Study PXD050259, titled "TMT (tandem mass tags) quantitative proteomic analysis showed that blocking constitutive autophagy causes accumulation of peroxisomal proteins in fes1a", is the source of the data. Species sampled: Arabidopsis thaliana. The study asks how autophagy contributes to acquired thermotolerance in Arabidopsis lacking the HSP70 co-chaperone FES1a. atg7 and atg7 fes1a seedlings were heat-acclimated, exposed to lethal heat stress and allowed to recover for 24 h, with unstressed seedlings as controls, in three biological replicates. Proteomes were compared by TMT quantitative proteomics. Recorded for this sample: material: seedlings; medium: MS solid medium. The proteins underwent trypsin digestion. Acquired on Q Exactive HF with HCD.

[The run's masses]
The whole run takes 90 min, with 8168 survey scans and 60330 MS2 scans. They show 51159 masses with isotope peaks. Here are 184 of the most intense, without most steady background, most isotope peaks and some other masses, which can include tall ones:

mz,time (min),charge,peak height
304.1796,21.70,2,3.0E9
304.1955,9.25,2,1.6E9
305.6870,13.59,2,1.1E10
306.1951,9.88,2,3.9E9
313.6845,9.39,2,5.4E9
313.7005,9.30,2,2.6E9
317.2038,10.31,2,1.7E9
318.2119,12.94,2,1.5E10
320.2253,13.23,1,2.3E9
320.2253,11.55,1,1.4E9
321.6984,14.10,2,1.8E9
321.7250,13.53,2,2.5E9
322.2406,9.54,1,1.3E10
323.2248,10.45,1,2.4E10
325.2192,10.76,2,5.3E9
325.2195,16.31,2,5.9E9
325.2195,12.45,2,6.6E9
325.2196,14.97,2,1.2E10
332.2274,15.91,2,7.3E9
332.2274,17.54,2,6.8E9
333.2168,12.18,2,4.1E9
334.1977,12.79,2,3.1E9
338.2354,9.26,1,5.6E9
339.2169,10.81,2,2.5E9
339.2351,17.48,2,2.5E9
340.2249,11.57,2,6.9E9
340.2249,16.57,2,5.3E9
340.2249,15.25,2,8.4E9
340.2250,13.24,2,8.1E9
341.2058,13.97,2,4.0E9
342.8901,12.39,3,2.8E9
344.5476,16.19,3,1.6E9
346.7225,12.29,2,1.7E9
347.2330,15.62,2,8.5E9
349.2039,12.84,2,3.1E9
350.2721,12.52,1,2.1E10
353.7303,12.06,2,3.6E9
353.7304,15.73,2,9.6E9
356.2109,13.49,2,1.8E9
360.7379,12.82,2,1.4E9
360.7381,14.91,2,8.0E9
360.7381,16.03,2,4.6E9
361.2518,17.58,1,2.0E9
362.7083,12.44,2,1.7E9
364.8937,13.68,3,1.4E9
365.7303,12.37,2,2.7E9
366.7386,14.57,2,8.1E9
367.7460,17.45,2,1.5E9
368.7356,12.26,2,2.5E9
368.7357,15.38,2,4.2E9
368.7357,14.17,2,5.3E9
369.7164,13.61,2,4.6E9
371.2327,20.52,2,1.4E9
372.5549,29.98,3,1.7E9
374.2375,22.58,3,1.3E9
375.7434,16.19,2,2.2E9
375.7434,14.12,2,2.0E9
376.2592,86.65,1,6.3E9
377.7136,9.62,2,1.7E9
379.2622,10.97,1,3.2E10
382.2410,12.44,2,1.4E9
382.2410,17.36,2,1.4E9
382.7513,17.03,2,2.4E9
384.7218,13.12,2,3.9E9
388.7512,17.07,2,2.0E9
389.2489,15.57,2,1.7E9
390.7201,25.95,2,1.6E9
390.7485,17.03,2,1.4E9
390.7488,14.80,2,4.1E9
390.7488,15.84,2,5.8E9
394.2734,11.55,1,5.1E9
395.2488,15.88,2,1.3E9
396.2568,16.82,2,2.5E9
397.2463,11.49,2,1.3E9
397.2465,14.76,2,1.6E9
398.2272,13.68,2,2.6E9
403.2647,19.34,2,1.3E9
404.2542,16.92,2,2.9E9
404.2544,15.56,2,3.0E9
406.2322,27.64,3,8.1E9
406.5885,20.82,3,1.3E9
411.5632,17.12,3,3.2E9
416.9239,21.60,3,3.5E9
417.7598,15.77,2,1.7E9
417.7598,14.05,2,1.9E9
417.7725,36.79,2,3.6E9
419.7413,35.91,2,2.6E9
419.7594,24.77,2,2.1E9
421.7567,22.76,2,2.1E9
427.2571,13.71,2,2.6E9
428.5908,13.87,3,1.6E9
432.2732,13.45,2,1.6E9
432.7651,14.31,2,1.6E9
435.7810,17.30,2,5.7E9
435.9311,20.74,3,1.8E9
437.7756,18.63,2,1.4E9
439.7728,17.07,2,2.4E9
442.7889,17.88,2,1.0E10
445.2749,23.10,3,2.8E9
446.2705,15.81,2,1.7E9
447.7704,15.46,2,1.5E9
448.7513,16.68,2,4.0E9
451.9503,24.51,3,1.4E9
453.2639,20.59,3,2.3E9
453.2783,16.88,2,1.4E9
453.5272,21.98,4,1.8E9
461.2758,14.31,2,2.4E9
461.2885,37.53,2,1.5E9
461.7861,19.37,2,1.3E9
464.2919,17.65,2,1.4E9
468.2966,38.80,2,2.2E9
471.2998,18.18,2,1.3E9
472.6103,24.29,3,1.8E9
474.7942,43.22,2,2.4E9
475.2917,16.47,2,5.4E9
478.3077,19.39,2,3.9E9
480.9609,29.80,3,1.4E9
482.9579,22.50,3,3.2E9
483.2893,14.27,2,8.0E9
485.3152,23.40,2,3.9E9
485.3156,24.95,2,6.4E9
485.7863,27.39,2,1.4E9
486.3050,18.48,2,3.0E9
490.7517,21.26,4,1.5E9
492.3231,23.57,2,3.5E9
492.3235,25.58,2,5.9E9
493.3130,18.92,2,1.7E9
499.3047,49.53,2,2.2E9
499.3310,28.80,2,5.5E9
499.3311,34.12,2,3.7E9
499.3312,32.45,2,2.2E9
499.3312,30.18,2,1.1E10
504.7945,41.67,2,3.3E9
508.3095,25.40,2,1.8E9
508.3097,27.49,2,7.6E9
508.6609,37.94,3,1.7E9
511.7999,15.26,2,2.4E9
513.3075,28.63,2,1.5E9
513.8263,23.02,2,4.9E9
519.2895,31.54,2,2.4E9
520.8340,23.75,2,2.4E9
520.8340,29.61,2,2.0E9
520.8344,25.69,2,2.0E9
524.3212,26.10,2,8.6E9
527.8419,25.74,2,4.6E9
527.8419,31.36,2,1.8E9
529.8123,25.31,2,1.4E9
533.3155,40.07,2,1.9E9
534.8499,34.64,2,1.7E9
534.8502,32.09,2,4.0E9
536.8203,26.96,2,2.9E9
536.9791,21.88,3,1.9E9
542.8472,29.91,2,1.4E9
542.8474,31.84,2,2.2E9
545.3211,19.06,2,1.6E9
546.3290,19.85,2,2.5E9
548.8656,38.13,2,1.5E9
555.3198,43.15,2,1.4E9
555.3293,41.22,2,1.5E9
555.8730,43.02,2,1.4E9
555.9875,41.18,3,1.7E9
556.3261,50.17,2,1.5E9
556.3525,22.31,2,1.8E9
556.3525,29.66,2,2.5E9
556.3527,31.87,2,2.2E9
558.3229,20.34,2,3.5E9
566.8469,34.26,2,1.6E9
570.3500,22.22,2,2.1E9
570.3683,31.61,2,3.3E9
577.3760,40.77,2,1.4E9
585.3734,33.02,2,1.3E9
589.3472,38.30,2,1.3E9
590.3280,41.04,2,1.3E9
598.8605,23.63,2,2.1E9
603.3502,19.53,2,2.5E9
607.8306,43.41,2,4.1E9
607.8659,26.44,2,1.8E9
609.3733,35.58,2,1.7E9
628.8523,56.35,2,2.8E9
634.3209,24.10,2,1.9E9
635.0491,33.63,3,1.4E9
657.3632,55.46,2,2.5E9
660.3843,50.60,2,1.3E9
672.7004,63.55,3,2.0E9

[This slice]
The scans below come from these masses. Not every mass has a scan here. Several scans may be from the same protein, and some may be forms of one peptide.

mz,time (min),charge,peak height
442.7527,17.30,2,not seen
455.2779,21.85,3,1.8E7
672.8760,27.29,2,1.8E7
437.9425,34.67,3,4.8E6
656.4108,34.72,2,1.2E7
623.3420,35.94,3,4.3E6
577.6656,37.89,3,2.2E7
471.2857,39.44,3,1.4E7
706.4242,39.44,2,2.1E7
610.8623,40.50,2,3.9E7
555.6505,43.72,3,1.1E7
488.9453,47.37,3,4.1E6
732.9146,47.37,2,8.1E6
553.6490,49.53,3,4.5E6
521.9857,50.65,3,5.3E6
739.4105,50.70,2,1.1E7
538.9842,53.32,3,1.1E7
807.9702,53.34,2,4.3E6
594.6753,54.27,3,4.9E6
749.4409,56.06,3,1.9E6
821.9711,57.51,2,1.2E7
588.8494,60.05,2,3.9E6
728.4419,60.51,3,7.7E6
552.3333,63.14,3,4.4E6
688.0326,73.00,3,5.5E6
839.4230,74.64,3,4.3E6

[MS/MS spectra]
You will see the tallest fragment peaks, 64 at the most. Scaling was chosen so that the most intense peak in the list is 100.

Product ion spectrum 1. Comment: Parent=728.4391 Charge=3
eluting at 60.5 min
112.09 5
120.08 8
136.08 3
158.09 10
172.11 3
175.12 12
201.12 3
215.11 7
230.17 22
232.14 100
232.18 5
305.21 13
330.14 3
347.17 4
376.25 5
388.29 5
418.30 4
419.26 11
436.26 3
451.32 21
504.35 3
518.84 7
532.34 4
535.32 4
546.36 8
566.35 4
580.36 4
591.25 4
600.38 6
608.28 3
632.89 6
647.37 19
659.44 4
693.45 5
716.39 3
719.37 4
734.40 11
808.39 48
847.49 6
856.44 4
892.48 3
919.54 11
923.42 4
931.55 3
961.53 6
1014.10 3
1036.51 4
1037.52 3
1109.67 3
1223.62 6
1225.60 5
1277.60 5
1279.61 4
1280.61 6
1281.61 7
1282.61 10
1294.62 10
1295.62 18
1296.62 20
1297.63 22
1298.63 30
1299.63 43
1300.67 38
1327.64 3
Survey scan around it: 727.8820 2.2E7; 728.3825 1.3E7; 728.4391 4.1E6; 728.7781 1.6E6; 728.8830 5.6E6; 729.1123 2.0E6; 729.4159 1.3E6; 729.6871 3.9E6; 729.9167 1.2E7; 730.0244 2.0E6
Marked peaks:
451.32: y1 +K[+304.2071]
580.36: y2 +E
693.45: y3 +L
919.54: y5 +PE
376.25: b1 +[+304.2071]-A
518.84: b4^2 +LK[+304.2071]D
632.89: b6^2 +VE
305.21: whole tag
Peptide matches:
1) [+304.2071]-ALK[+304.2071]DVEPELEK[+304.2071] [probable, 90%]
Protein: Vacuolar protein sorting-associated protein 52 A (VPS52, Q94KD3) (or a close relative)
Likely also present: [+304.2071]-NLDSLNFDGR/2 at m/z 727.88, with y1 175.12, y2 232.14, y3 347.17, b2 532.34, y5 608.28, b3 647.37, b4 734.40, y7 808.39, b5 847.49, y8 923.42, b6 961.53, y9 1036.51, b8 1223.62

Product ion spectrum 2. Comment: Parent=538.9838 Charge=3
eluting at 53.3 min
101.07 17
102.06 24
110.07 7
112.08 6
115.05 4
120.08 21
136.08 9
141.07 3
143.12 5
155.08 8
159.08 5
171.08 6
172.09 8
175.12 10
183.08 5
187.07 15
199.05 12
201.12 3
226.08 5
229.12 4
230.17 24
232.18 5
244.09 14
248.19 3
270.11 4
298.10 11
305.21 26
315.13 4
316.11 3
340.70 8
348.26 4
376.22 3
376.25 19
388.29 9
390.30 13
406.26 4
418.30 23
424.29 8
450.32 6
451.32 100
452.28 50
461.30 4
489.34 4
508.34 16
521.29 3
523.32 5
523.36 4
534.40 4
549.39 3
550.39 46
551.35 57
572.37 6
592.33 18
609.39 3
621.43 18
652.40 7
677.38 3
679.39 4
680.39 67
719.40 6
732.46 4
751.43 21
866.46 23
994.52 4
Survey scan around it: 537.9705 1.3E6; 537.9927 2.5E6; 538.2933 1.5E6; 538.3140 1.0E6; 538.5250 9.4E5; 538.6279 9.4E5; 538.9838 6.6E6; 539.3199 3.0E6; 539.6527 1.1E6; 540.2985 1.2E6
Marked peaks:
451.32: y1 +K[+304.2071]
550.39: y2 +V
621.43: y3 +A
452.28: b1 +[+304.2071]-F
551.35: b2 +V
680.39: b3 +E
751.43: b4 +A
866.46: b5 +D
994.52: b6 +Q
732.46: y4-NH3
424.29: a1
523.36: a2
652.40: a3
159.08: AD-CO internal
187.07: AD internal
201.12: VE-CO internal
229.12: VE internal
244.09: DQ internal
298.10: EAD-H2O internal
315.13: ADQ internal
316.11: EAD internal
101.07: imm Q
102.06: imm E
120.08: imm F
305.21: whole tag
Peptide matches:
1) [+304.2071]-FVEADQAVK[+304.2071] [secure, 99%]
Protein: Vacuolar protein sorting-associated protein 52 A (VPS52, Q94KD3)

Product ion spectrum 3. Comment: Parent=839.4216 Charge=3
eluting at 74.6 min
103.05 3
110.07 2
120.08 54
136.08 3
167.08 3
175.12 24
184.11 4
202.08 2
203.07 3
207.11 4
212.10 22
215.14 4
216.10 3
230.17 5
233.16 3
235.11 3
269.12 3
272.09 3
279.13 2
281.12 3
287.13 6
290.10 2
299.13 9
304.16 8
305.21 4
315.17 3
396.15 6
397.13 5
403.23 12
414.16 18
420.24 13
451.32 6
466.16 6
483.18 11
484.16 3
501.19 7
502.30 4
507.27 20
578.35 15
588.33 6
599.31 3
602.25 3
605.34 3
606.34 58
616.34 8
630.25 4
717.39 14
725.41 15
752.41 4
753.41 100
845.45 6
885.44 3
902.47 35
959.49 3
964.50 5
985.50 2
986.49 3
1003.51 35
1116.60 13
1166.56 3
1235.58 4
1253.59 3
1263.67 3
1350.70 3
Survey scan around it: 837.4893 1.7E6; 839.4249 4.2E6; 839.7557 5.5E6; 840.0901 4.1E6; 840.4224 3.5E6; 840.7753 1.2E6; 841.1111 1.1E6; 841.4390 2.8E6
Marked peaks:
175.12: y1 +R
304.16: y2 +E
403.23: y3 +V
502.30: y4 +V
616.34: y5 +N
717.39: y6 +T
845.45: y7 +Q
902.47: y8 +G
1003.51: y9 +T
1116.60: y10 +L
1263.67: y11 +F
1350.70: y12 +S
420.24: b1 +[+304.2071]-D
507.27: b2 +S
606.34: b3 +V
753.41: b4 +F
964.50: b6 +PN
1166.56: b8 +SD
1253.59: b9 +S
287.13: y2-NH3
599.31: y5-NH3
885.44: y8-NH3
985.50: y9-H2O
986.49: y9-NH3
588.33: b3-H2O
1235.58: b9-H2O
578.35: a3
725.41: a4
184.11: PN-CO internal
202.08: NS internal
203.07: SD internal
207.11: SF-CO internal
212.10: PN internal
215.14: LT internal
216.10: TN internal
235.11: SF internal
272.09: SDS-H2O internal
281.12: PNS-H2O internal
290.10: SDS internal
299.13: PNS internal
315.17: TNV internal
414.16: PNSD internal
501.19: PNSDS internal
120.08: imm F
305.21: whole tag
Peptide matches:
1) [+304.2071]-DSVFPNSDSFLTGQTNVVER [secure, 99%]
Protein: Glycerophosphodiester phosphodiesterase GDPDL1 (GDPDL1, Q7Y208)

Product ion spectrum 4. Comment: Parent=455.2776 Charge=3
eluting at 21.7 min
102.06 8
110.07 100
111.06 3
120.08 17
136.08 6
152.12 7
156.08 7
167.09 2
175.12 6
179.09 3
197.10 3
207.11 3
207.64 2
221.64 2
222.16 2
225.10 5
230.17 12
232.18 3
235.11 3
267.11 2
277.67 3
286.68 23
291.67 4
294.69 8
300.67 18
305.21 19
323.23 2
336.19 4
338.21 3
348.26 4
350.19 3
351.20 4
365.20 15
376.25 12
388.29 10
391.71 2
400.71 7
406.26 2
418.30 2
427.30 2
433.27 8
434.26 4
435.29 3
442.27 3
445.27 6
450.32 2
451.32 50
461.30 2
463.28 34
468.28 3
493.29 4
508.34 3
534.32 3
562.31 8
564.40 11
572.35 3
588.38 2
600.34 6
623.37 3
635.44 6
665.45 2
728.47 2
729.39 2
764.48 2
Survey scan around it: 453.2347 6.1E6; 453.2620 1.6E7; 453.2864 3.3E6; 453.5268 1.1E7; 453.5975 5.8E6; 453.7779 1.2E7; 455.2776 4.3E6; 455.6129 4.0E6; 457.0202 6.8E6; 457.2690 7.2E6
Marked peaks:
451.32: y1 +K[+304.2071]
564.40: y2 +I
635.44: y3 +A
764.48: y4 +E
376.25: b1 +[+304.2071]-A
463.28: b2 +S
600.34: b3 +H
300.67: b3^2
729.39: b4 +E
365.20: b4^2
400.71: b5^2 +A
442.27: y5-H2O^2
445.27: b2-H2O
291.67: b3-H2O^2
391.71: b5-H2O^2
348.26: a1
435.29: a2
572.35: a3
197.10: SH-CO internal
225.10: SH internal
267.11: HE internal
102.06: imm E
110.07: imm H
305.21: whole tag
Peptide matches:
1) [+304.2071]-ASHEAIK[+304.2071] [secure, 99%]
Protein: KDEL-tailed cysteine endopeptidase CEP3 (CEP3, Q9STL5)

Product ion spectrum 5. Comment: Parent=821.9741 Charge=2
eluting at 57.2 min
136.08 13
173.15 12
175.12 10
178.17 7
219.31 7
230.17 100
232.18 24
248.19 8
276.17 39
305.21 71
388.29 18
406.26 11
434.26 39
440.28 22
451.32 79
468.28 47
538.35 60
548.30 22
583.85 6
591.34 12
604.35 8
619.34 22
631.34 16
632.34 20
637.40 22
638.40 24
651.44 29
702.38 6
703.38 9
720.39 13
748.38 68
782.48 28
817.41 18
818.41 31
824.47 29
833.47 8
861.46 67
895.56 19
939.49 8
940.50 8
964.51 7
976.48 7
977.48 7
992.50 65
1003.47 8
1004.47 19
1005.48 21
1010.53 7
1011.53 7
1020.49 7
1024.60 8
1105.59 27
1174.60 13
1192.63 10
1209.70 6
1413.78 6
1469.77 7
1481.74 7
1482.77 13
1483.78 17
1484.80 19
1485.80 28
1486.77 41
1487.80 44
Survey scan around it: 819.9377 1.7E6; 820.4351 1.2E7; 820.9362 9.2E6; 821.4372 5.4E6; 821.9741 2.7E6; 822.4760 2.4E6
Marked peaks:
451.32: y1 +K[+304.2071]
538.35: y2 +S
651.44: y3 +I
782.48: y4 +M
895.56: y5 +L
1024.60: y6 +E
434.26: b1 +[+304.2071]-E
548.30: b2 +N
619.34: b3 +A
748.38: b4 +E
861.46: b5 +L
992.50: b6 +M
1105.59: b7 +I
1192.63: b8 +S
406.26: a1
591.34: a3
720.39: a4
833.47: a5
964.51: a6
305.21: whole tag
Peptide matches:
1) [+304.2071]-ENAELMISK[+304.2071] [secure, 99%]
Protein: Haloacid dehalogenase-like hydrolase domain-containing protein Sgpp (SGPP, Q9ZVJ5)

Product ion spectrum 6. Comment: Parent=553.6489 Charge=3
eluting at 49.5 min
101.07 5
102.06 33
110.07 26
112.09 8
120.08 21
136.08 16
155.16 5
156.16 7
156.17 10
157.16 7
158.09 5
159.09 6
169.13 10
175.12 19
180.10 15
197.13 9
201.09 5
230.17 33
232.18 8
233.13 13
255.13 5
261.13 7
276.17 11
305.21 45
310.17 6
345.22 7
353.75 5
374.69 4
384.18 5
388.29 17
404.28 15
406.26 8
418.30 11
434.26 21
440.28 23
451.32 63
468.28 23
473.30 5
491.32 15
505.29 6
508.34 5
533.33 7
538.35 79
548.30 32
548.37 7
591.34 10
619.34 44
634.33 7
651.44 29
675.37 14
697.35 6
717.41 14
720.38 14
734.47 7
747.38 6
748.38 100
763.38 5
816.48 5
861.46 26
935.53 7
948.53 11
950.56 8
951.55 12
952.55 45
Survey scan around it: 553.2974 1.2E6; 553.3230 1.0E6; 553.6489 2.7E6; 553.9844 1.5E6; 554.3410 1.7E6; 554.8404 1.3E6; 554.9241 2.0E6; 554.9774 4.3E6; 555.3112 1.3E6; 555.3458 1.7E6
Relative to scan 5, the neutral mass is about 15.99 Da heavier. The peaks in common include scan 5's b1, b2, b3, b4, b5, y1, y2 and y3.
Marked peaks:
451.32: y1 +K[+304.2071]
538.35: y2 +S
651.44: y3 +I
434.26: b1 +[+304.2071]-E
548.30: b2 +N
619.34: b3 +A
748.38: b4 +E
861.46: b5 +L
734.47: y4-CH4SO
406.26: a1
591.34: a3
720.38: a4
102.06: imm E
305.21: whole tag
Peptide matches:
1) [+304.2071]-ENAELM[+15.9949]ISK[+304.2071] [secure, 99%]
Protein: Haloacid dehalogenase-like hydrolase domain-containing protein Sgpp (SGPP, Q9ZVJ5)

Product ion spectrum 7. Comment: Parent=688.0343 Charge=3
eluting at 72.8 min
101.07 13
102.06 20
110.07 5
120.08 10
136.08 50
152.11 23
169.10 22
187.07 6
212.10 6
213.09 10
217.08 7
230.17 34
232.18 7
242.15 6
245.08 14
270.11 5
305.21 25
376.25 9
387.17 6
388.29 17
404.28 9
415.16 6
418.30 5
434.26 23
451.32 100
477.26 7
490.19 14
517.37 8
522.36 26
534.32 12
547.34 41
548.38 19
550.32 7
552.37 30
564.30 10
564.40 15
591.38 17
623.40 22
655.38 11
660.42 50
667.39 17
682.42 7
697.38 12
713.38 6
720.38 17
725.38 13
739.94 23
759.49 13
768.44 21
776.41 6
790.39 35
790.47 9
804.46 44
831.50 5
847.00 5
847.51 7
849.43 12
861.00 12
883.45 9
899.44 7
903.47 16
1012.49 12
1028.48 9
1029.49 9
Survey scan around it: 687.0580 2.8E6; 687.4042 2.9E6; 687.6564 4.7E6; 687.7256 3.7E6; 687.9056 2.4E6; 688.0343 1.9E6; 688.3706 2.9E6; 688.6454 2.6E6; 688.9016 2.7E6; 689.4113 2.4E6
Marked peaks:
451.32: y1 +K[+304.2071]
655.38: y3 +GM[+15.9949]
477.26: b2 +[+304.2071]-GD
564.30: b3 +S
790.39: b5 +PE
903.47: b6 +L
591.38: y3-CH4SO
102.06: imm E
136.08: imm Y
305.21: whole tag
Peptide matches:
1) [+304.2071]-GDSPELVEYIGM[+15.9949]K[+304.2071] [favoured, 65%]
Protein: NAD(P)-binding Rossmann-fold superfamily protein (At4g18810, F4JRN8), if the peptide is right

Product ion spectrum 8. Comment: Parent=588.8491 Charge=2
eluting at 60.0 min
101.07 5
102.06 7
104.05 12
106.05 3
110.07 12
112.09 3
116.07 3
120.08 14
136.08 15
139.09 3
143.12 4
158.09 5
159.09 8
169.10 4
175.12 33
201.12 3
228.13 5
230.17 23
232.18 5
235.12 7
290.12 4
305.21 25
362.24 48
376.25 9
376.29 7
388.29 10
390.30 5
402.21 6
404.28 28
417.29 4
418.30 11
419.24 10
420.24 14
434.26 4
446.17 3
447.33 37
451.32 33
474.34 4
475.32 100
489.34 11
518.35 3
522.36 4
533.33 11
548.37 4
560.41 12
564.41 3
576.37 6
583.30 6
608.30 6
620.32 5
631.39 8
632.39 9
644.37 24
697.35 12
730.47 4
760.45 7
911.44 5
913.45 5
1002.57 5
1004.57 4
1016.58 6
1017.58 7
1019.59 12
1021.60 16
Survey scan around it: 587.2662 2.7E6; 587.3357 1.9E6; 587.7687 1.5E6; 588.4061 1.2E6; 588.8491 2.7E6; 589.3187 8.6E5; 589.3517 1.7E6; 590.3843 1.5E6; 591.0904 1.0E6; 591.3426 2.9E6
Marked peaks:
175.12: y1 +R
644.37: y5
418.30: b1 +[+304.2071]-L
533.33: b2 +D
760.45: b4 +IN
158.09: y1-NH3
390.30: a1
102.06: imm E
112.09: imm R-NH3
305.21: whole tag
Peptide matches:
1) [+304.2071]-LDINLER [probable, 85%]
2) [+304.2071]-LDLNLER [outside chance, 5%]
These differ only by I and L, which have the same mass.
Protein: Vacuolar protein sorting-associated protein 52 A (VPS52, Q94KD3) (or a close relative)

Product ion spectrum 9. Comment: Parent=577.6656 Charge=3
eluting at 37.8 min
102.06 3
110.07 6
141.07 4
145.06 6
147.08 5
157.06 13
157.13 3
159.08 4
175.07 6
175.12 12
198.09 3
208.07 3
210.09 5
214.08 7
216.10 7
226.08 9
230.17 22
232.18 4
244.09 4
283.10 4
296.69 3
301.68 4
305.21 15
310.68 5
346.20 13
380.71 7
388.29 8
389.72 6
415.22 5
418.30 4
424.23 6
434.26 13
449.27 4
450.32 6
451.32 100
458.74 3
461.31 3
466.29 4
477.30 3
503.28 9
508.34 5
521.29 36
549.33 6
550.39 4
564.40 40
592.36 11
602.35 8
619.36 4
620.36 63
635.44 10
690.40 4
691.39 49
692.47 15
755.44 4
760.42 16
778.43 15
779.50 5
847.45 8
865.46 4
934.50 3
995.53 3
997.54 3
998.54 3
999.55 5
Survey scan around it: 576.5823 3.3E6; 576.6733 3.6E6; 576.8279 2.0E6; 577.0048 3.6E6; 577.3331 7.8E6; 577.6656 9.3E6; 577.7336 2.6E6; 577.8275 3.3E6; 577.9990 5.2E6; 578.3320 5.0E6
Marked peaks:
451.32: y1 +K[+304.2071]
564.40: y2 +L
635.44: y3 +A
692.47: y4 +G
779.50: y5 +S
434.26: b1 +[+304.2071]-E
521.29: b2 +S
620.36: b3 +V
691.39: b4 +A
778.43: b5 +S
865.46: b6 +S
503.28: b2-H2O
602.35: b3-H2O
760.42: b5-H2O
847.45: b6-H2O
592.36: a3
141.07: AS-H2O internal
145.06: SG internal
147.08: SS-CO internal
157.06: SS-H2O internal
159.08: AS internal
175.07: SS internal
198.09: SGA-H2O internal
216.10: SGA internal
102.06: imm E
305.21: whole tag
Peptide matches:
1) [+304.2071]-ESVASSSSGALK[+304.2071] [secure, 99%]
Protein: Phospho-2-dehydro-3-deoxyheptonate aldolase 1, chloroplastic (DHS1, P29976)

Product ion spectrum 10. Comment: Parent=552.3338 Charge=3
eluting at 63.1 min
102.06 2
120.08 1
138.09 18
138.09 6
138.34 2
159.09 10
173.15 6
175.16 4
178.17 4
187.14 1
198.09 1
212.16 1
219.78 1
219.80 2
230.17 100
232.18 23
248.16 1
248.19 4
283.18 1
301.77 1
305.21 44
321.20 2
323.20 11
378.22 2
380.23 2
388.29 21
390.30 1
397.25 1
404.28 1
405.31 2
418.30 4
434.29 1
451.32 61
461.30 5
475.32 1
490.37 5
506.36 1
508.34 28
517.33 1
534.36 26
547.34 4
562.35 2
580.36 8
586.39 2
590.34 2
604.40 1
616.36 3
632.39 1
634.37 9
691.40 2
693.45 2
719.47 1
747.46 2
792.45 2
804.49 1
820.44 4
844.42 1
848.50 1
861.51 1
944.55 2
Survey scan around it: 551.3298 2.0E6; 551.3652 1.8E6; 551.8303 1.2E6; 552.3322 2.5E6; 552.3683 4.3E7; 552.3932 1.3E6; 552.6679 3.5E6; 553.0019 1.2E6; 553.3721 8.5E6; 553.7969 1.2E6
Marked peaks:
451.32: y1 +K[+304.2071]
580.36: y2 +E
693.45: y3 +L
418.30: b1 +[+304.2071]-I
547.34: b2 +E
634.37: b3 +S
747.46: b4 +I
804.49: b5 +G
861.51: b6 +G
434.29: y1-NH3
562.35: y2-H2O
616.36: b3-H2O
390.30: a1
719.47: a4
102.06: imm E
305.21: whole tag
Peptide matches:
1) [+304.2071]-IESIGGTLEK[+304.2071] [secure, 99%]
Protein: Initiation factor 4F subunit (DUF1350) (T18D12_110, Q9M236)

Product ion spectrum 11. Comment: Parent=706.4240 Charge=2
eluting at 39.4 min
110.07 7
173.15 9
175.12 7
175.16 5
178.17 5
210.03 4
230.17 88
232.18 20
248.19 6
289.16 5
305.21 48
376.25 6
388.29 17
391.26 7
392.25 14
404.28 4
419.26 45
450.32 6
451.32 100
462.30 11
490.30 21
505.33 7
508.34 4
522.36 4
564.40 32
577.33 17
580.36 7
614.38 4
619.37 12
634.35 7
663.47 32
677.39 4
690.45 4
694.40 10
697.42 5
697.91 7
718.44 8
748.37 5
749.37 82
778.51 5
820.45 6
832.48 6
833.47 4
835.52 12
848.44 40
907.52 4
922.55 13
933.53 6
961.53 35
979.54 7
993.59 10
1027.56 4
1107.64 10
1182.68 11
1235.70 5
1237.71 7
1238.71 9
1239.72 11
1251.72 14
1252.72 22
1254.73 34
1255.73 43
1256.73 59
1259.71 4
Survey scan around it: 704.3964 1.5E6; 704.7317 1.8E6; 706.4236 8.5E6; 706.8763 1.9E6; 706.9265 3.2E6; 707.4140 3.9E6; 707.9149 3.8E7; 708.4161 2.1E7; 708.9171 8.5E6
Marked peaks:
451.32: y1 +K[+304.2071]
564.40: y2 +L
663.47: y3 +V
778.51: y4 +D
835.52: y5 +G
922.55: y6 +S
993.59: y7 +A
419.26: b1 +[+304.2071]-N
490.30: b2 +A
577.33: b3 +S
634.35: b4 +G
749.37: b5 +D
848.44: b6 +V
961.53: b7 +L
391.26: a1
462.30: a2
820.45: a6
933.53: a7
697.42: prec-H2O^2
697.91: prec-NH3^2
305.21: whole tag
Peptide matches:
1) [+304.2071]-NASGDVLK[+304.2071] [secure, 99%]
Protein: Initiation factor 4F subunit (DUF1350) (T18D12_110, Q9M236)

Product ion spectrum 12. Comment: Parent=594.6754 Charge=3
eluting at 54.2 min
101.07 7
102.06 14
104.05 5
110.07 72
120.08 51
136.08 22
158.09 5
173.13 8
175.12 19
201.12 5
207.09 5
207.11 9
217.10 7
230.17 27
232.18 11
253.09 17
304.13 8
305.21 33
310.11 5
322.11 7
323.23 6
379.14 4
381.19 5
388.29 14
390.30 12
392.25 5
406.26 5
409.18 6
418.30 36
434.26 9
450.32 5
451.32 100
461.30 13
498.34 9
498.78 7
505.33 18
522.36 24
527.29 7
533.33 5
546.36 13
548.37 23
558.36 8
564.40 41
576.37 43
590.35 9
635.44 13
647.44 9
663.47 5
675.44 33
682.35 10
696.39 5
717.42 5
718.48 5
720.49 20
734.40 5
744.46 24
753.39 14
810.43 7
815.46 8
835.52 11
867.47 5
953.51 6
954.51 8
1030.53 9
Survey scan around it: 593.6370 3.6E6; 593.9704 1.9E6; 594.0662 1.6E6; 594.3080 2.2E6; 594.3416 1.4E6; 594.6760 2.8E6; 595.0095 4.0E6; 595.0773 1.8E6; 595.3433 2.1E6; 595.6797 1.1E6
Marked peaks:
451.32: y1 +K[+304.2071]
522.36: y2 +A
635.44: y3 +L
418.30: b1 +[+304.2071]-L
546.36: b2 +Q
717.42: b4 +GN
505.33: y2-NH3
390.30: a1
101.07: imm Q
102.06: imm E
305.21: whole tag
Peptide matches:
1) [+304.2071]-LQGNEDSVLAK[+304.2071] [uncertain, 60%]
Protein: Peptidyl-prolyl cis-trans isomerase CYP57 (CYP57, Q6Q152), if the peptide is right

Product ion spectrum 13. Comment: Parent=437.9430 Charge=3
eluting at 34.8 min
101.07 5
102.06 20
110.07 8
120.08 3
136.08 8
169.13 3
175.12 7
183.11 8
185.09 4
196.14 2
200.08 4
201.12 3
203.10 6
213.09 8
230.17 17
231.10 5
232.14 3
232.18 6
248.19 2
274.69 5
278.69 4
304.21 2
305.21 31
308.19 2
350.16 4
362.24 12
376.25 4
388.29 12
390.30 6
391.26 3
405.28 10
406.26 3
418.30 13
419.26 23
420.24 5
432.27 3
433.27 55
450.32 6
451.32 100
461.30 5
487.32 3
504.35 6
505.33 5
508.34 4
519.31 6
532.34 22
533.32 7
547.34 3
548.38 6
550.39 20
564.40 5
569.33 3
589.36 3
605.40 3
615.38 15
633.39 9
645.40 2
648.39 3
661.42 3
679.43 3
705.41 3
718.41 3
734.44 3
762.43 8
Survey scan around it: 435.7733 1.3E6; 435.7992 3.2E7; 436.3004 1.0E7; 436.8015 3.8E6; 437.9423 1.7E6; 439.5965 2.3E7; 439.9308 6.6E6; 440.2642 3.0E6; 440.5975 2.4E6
Marked peaks:
451.32: y1 +K[+304.2071]
550.39: y2 +V
679.43: y3 +E
362.24: b1 +[+304.2071]-G
433.27: b2 +A
532.34: b3 +V
633.39: b4 +T
762.43: b5 +E
661.42: y3-H2O
615.38: b4-H2O
405.28: a2
504.35: a3
605.40: a4
734.44: a5
432.27: prec-NH3^3
183.11: VT-H2O internal
201.12: VT internal
203.10: TE-CO internal
213.09: TE-H2O internal
231.10: TE internal
102.06: imm E
305.21: whole tag
Peptide matches:
1) [+304.2071]-GAVTEVK[+304.2071] [secure, 98%]
Protein: KDEL-tailed cysteine endopeptidase CEP3 (CEP3, Q9STL5) (or a close relative)

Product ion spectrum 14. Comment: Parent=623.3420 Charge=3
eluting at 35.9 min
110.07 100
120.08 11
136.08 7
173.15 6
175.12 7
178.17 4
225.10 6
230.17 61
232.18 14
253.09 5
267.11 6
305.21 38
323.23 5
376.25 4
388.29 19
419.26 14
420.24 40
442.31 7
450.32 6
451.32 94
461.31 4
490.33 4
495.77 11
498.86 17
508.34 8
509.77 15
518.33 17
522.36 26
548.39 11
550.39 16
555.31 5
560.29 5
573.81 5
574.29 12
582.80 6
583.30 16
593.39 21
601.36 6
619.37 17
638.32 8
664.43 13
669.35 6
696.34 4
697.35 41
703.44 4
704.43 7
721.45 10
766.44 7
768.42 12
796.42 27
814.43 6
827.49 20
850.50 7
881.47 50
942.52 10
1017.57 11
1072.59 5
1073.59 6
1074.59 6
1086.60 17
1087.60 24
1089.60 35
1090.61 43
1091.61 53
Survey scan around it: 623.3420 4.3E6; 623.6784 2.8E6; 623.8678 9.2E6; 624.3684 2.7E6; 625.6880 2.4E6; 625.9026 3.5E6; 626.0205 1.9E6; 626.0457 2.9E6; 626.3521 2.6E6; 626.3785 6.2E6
Marked peaks:
451.32: y1 +K[+304.2071]
522.36: y2 +A
593.39: y3 +A
721.45: y4 +Q
850.50: y5 +E
419.26: b1 +[+304.2071]-N
518.33: b2 +V
619.37: b3 +T
766.44: b4 +F
881.47: b5 +D
509.77: b6^2 +H
574.29: b7^2 +E
638.32: b8^2 +Q
703.44: y4-H2O
704.43: y4-NH3
601.36: b3-H2O
490.33: a2
110.07: imm H
120.08: imm F
305.21: whole tag
Peptide matches:
1) [+304.2071]-NVTFDHEQAAK[+304.2071] [secure, 99%]
Protein: Initiation factor 4F subunit (DUF1350) (T18D12_110, Q9M236)

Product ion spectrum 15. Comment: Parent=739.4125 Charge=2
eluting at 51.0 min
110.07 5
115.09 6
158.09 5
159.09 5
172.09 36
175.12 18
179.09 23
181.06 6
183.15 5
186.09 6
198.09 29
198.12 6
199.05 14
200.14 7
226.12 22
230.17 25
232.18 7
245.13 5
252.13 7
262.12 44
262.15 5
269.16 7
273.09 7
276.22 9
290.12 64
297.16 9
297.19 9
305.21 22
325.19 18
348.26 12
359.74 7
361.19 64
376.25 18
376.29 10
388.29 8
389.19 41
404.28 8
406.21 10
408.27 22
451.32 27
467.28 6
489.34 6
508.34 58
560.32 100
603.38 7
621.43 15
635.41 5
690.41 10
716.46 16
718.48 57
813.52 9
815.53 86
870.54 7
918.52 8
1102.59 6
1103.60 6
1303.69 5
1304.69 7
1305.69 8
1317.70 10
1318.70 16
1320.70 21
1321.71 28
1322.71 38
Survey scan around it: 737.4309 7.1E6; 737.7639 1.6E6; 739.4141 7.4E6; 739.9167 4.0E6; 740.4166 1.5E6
Marked peaks:
175.12: y1 +R
262.15: y2 +S
560.32: y5 +GQI
1102.59: y10
376.25: b1 +[+304.2071]-A
489.34: b2 +L
603.38: b3 +N
690.41: b4 +S
918.52: b6 +ID
1103.60: b8 +GQ
158.09: y1-NH3
245.13: y2-NH3
348.26: a1
305.21: whole tag
Peptide matches:
1) [+304.2071]-ALNSIDGQISR [probable, 90%]
Protein: Exocyst complex component EXO70B1 (EXO70B1, Q9FGH9)

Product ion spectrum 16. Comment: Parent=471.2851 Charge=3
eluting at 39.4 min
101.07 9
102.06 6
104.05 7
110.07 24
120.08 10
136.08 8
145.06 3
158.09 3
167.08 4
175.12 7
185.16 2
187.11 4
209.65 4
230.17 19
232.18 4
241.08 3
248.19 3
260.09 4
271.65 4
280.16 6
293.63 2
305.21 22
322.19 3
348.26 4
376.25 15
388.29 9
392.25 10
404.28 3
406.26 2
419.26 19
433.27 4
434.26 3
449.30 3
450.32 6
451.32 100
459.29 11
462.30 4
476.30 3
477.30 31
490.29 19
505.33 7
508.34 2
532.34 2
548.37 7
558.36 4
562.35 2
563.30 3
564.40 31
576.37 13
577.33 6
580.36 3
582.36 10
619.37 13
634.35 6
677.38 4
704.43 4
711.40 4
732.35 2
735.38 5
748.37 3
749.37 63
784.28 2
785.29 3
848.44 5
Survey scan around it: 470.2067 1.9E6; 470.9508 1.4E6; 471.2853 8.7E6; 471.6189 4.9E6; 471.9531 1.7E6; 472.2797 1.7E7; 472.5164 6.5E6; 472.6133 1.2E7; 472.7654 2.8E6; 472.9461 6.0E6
Same neutral mass as scan 11, in a different charge state and at about the same time. Shared peaks include that scan's b1, b2, b3, b4, b5, b6, y1 and y2.
Marked peaks:
451.32: y1 +K[+304.2071]
564.40: y2 +L
419.26: b1 +[+304.2071]-N
490.29: b2 +A
577.33: b3 +S
634.35: b4 +G
749.37: b5 +D
848.44: b6 +V
732.35: b5-NH3
462.30: a2
145.06: SG internal
260.09: SGD internal
305.21: whole tag
Peptide matches:
1) [+304.2071]-NASGDVLK[+304.2071] [secure, 99%]
Protein: Initiation factor 4F subunit (DUF1350) (T18D12_110, Q9M236)

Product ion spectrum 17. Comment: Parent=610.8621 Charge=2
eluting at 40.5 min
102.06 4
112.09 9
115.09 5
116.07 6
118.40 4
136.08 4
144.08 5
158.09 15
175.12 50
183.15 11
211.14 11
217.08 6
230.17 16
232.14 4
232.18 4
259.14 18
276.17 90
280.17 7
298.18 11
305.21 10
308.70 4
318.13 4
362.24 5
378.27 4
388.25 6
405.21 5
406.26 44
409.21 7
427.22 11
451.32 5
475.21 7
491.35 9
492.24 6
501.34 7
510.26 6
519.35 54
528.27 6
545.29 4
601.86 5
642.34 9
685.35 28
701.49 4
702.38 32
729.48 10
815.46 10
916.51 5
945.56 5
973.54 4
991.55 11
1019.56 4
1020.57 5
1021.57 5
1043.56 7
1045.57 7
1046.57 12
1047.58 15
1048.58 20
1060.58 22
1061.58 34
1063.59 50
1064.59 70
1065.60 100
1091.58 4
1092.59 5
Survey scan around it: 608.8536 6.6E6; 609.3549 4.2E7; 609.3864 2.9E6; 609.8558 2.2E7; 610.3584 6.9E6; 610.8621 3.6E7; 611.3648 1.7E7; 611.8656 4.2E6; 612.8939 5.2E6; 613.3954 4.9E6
Marked peaks:
175.12: y1 +R
276.17: y2 +T
405.21: y3 +E
492.24: y4 +S
702.38: y6 +PL
815.46: y7 +I
406.26: b1 +[+304.2071]-T
519.35: b2 +I
729.48: b4 +PL
945.56: b6 +SE
158.09: y1-NH3
259.14: y2-NH3
475.21: y4-NH3
685.35: y6-NH3
501.34: b2-H2O
378.27: a1
491.35: a2
701.49: a4
601.86: prec-H2O^2
183.15: IP-CO internal
211.14: IP internal
217.08: SE internal
280.17: PLS-H2O internal
298.18: PLS internal
318.13: SET internal
427.22: PLSE internal
528.27: PLSET internal
102.06: imm E
112.09: imm R-NH3
305.21: whole tag
Peptide matches:
1) [+304.2071]-TIPLSETR [secure, 99%]
Protein: Initiation factor 4F subunit (DUF1350) (T18D12_110, Q9M236)

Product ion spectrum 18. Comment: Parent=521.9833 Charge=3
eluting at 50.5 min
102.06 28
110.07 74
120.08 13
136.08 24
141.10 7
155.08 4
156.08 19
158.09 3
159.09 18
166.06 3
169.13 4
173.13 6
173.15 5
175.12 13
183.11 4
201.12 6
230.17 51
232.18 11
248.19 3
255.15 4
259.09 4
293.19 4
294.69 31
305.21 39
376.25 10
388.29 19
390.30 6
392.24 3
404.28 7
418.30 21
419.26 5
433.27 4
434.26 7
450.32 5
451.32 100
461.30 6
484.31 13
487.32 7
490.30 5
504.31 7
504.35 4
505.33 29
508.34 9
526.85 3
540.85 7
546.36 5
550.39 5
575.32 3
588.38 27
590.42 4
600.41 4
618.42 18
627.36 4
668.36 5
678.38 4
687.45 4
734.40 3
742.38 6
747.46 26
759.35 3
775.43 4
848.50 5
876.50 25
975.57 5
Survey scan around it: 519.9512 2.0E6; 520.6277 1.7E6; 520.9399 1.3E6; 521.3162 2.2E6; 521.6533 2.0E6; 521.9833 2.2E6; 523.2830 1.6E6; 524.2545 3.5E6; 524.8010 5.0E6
Marked peaks:
451.32: y1 +K[+304.2071]
588.38: y2 +H
294.69: y2^2
687.45: y3 +V
418.30: b1 +[+304.2071]-L
505.33: b2 +S
618.42: b3 +I
747.46: b4 +E
876.50: b5 +E
975.57: b6 +V
487.32: b2-H2O
600.41: b3-H2O
390.30: a1
590.42: a3
848.50: a5
173.13: SI-CO internal
183.11: SI-H2O internal
201.12: SI internal
259.09: EE internal
102.06: imm E
110.07: imm H
305.21: whole tag
Peptide matches:
1) [+304.2071]-LSIEEVHK[+304.2071] with an M+1 precursor [secure, 99%]
Protein: Exocyst complex component EXO70B1 (EXO70B1, Q9FGH9)

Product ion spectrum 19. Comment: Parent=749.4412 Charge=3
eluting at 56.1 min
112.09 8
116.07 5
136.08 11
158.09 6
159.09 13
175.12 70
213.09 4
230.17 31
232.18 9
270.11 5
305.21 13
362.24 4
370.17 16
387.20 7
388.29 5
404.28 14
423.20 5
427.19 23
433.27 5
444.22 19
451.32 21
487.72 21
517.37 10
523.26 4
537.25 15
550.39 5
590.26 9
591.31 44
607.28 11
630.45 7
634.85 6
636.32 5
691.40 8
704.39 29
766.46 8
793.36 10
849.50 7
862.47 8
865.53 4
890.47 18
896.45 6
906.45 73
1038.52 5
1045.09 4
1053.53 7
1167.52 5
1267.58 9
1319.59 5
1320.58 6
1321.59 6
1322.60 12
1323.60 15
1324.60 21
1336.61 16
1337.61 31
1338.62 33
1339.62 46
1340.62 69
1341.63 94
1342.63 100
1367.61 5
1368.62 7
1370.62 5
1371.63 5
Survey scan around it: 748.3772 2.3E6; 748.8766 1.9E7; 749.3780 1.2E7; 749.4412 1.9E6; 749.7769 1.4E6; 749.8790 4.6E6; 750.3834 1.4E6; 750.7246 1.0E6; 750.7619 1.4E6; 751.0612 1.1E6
Marked peaks:
451.32: y1 +K[+304.2071]
550.39: y2 +V
766.46: y4 +SE
865.53: y5 +V
433.27: y5^2
636.32: b3 +[+304.2071]-SED
634.85: b6^2 +K[+304.2071]EA
691.40: b7^2 +L
305.21: whole tag
Peptide matches:
1) [+304.2071]-SEDK[+304.2071]EALVSEVK[+304.2071] [probable, 90%]
Protein: Protein misato homolog 1 (At4g37190, A0A654FWA6)

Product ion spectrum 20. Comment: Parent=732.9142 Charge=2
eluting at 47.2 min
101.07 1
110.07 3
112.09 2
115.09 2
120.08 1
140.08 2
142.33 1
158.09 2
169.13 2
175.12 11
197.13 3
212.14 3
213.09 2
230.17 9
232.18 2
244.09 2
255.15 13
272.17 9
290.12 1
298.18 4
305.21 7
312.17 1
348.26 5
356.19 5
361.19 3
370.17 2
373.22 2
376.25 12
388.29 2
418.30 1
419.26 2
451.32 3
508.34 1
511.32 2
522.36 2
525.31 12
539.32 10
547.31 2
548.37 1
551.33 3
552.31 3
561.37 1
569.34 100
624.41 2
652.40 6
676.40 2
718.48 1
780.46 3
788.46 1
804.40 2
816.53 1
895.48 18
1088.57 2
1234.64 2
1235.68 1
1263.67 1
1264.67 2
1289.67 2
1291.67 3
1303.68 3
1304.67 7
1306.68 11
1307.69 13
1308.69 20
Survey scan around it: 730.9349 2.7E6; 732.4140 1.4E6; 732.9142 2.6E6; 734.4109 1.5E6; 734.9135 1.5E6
Marked peaks:
175.12: y1 +R
272.17: y2 +P
373.22: y3 +T
569.34: y5 +PV
1088.57: y9
376.25: b1 +[+304.2071]-A
539.32: b2 +Y
652.40: b3 +I
780.46: b4 +Q
895.48: b5 +D
158.09: y1-NH3
255.15: y2-NH3
356.19: y3-NH3
551.33: y5-H2O
552.31: y5-NH3
348.26: a1
511.32: a2
624.41: a3
169.13: PV-CO internal
197.13: PV internal
213.09: DP internal
244.09: QD internal
298.18: PVT internal
101.07: imm Q
112.09: imm R-NH3
305.21: whole tag
Peptide matches:
1) [+304.2071]-AYIQDPVTPR with an M+1 precursor [secure, 99%]
Protein: NAD(P)-binding Rossmann-fold superfamily protein (At4g18810, F4JRN8)

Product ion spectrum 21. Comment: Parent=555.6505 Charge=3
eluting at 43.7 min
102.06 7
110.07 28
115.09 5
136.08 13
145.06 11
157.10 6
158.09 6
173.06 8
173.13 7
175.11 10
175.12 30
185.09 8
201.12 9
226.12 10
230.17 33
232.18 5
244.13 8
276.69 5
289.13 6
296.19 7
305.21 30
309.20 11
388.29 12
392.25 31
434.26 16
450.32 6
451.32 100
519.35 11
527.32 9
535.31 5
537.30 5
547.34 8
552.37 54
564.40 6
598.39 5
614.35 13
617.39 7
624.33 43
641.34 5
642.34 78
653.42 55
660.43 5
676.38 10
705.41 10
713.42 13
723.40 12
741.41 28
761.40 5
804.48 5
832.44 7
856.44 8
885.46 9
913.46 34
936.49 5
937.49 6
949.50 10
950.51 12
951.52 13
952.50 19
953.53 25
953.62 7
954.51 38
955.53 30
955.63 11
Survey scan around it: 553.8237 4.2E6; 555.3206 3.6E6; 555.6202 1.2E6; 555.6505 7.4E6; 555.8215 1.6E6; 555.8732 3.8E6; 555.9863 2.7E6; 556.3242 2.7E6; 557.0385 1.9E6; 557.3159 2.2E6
Marked peaks:
451.32: y1 +K[+304.2071]
552.37: y2 +T
276.69: y2^2
653.42: y3 +T
392.25: b1 +[+304.2071]-S
642.34: b3 +YS
741.41: b4 +V
856.44: b5 +N[+0.9840]
913.46: b6 +G
537.30: b2-H2O
624.33: b3-H2O
723.40: b4-H2O
527.32: a2
614.35: a3
713.42: a4
885.46: a6
145.06: N[+0.9840]G-CO internal
157.10: GV internal
173.06: N[+0.9840]G internal
173.13: VT-CO internal
201.12: VT internal
136.08: imm Y
305.21: whole tag
Peptide matches:
1) [+304.2071]-SYSVN[+0.9840]GVTTK[+304.2071] [secure, 99%]
Protein: Glycerophosphodiester phosphodiesterase GDPDL1 (GDPDL1, Q7Y208)

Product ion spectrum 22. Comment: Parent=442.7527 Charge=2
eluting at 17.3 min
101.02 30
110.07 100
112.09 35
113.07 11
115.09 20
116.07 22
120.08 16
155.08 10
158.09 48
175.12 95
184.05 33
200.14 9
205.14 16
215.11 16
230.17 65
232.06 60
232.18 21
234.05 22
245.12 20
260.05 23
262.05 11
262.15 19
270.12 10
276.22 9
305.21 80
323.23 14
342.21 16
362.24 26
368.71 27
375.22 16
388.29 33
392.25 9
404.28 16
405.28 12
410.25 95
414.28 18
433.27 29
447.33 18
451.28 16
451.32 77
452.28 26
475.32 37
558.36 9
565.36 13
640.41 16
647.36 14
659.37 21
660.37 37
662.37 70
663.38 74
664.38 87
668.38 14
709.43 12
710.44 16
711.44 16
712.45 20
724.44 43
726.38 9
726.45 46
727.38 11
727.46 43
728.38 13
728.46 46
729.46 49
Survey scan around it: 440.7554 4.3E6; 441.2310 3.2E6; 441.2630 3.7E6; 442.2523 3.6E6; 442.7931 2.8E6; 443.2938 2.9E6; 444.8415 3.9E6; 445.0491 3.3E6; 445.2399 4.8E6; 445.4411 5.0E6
Marked peaks: none
Peptide matches: unknown

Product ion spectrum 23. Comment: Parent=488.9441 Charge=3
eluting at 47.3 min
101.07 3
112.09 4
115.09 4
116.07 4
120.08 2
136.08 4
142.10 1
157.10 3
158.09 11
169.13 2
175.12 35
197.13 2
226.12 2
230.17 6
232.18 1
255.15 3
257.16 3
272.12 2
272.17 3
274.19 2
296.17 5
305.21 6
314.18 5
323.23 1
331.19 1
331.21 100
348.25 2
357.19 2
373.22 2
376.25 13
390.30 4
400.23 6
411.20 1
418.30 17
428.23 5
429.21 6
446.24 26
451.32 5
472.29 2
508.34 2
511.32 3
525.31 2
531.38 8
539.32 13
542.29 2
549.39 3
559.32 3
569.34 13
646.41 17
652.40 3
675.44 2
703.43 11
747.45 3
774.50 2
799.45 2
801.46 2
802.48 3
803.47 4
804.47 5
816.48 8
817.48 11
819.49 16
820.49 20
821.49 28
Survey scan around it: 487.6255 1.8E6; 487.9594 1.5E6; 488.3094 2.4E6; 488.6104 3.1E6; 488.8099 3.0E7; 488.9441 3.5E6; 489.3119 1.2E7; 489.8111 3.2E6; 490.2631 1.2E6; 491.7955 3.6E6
Marked peaks:
175.12: y1 +R
272.17: y2 +P
373.22: y3 +T
472.29: y4 +V
569.34: y5 +P
376.25: b1 +[+304.2071]-A
539.32: b2 +Y
652.40: b3 +I
158.09: y1-NH3
255.15: y2-NH3
348.25: a1
511.32: a2
101.07: imm Q
112.09: imm R-NH3
136.08: imm Y
305.21: whole tag
Peptide matches:
1) [+304.2071]-AYIQDPVTPR with an M+1 precursor [secure, 99%]
Protein: NAD(P)-binding Rossmann-fold superfamily protein (At4g18810, F4JRN8)

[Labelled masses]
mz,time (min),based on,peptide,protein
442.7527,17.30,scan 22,not assigned,-
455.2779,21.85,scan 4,[+304.2071]-ASHEAIK[+304.2071],CEP3
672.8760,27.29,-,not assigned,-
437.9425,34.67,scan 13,[+304.2071]-GAVTEVK[+304.2071],CEP3 (or a close relative)
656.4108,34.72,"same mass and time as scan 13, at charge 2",[+304.2071]-GAVTEVK[+304.2071],CEP3 (or a close relative)
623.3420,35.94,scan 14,[+304.2071]-NVTFDHEQAAK[+304.2071],Initiation factor 4F subunit (DUF1350) (Q9M236)
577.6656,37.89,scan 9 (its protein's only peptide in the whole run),[+304.2071]-ESVASSSSGALK[+304.2071],DHS1 (rests on one peptide)
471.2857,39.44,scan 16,[+304.2071]-NASGDVLK[+304.2071],Initiation factor 4F subunit (DUF1350) (Q9M236)
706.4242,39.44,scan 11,[+304.2071]-NASGDVLK[+304.2071],Initiation factor 4F subunit (DUF1350) (Q9M236)
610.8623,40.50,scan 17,[+304.2071]-TIPLSETR,Initiation factor 4F subunit (DUF1350) (Q9M236)
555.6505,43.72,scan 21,[+304.2071]-SYSVN[+0.9840]GVTTK[+304.2071],GDPDL1
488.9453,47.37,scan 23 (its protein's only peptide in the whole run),[+304.2071]-AYIQDPVTPR with an M+1 precursor,NAD(P)-binding Rossmann-fold superfamily protein (F4JRN8) (rests on one peptide)
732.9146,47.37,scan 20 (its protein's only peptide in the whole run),[+304.2071]-AYIQDPVTPR with an M+1 precursor,NAD(P)-binding Rossmann-fold superfamily protein (F4JRN8) (rests on one peptide)
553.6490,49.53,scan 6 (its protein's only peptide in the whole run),[+304.2071]-ENAELM[+15.9949]ISK[+304.2071],SGPP (rests on one peptide)
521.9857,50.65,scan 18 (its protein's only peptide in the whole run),[+304.2071]-LSIEEVHK[+304.2071] with an M+1 precursor,EXO70B1 (rests on one peptide)
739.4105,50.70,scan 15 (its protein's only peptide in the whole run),[+304.2071]-ALNSIDGQISR,EXO70B1 (rests on one peptide)
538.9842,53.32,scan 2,[+304.2071]-FVEADQAVK[+304.2071],VPS52
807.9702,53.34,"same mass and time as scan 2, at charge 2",[+304.2071]-FVEADQAVK[+304.2071],VPS52
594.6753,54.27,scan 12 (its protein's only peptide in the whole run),[+304.2071]-LQGNEDSVLAK[+304.2071] (uncertain),"CYP57, if the peptide is right (rests on one peptide)"
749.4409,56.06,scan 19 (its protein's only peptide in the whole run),[+304.2071]-SEDK[+304.2071]EALVSEVK[+304.2071],Protein misato homolog 1 (A0A654FWA6) (rests on one peptide)
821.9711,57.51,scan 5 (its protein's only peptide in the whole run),[+304.2071]-ENAELMISK[+304.2071],SGPP (rests on one peptide)
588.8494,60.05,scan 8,[+304.2071]-LDINLER,VPS52 (or a close relative)
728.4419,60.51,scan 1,[+304.2071]-ALK[+304.2071]DVEPELEK[+304.2071],VPS52 (or a close relative)
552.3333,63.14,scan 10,[+304.2071]-IESIGGTLEK[+304.2071],Initiation factor 4F subunit (DUF1350) (Q9M236)
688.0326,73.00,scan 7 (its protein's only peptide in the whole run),[+304.2071]-GDSPELVEYIGM[+15.9949]K[+304.2071] (uncertain),"NAD(P)-binding Rossmann-fold superfamily protein (F4JRN8), if the peptide is right (rests on one peptide)"
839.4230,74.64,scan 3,[+304.2071]-DSVFPNSDSFLTGQTNVVER,GDPDL1

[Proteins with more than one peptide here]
- Scans 1, 2 and 8: 3 peptides of Vacuolar protein sorting-associated protein 52 A (VPS52, Q94KD3). These scans cover residues 199-207, 211-221 and 518-524 of its 707 residues. 2 of the peptides could also come from a close relative.
- Scans 3 and 21: 2 peptides of Glycerophosphodiester phosphodiesterase GDPDL1 (GDPDL1, Q7Y208). These scans cover residues 119-128 and 593-612 of its 763 residues.
- Scans 4 and 13: 2 peptides of KDEL-tailed cysteine endopeptidase CEP3 (CEP3, Q9STL5). These scans cover residues 50-56 and 136-142 of its 364 residues. 1 of the peptides could also come from a close relative.
- Scans 10, 11, 14, 16 and 17: 4 peptides of Initiation factor 4F subunit (DUF1350) (T18D12_110, Q9M236). These scans cover residues 102-112, 214-221, 307-316 and 351-358 of its 373 residues.
- Scans 15 and 18: 2 peptides of Exocyst complex component EXO70B1 (EXO70B1, Q9FGH9). These scans cover residues 64-74 and 247-254 of its 624 residues.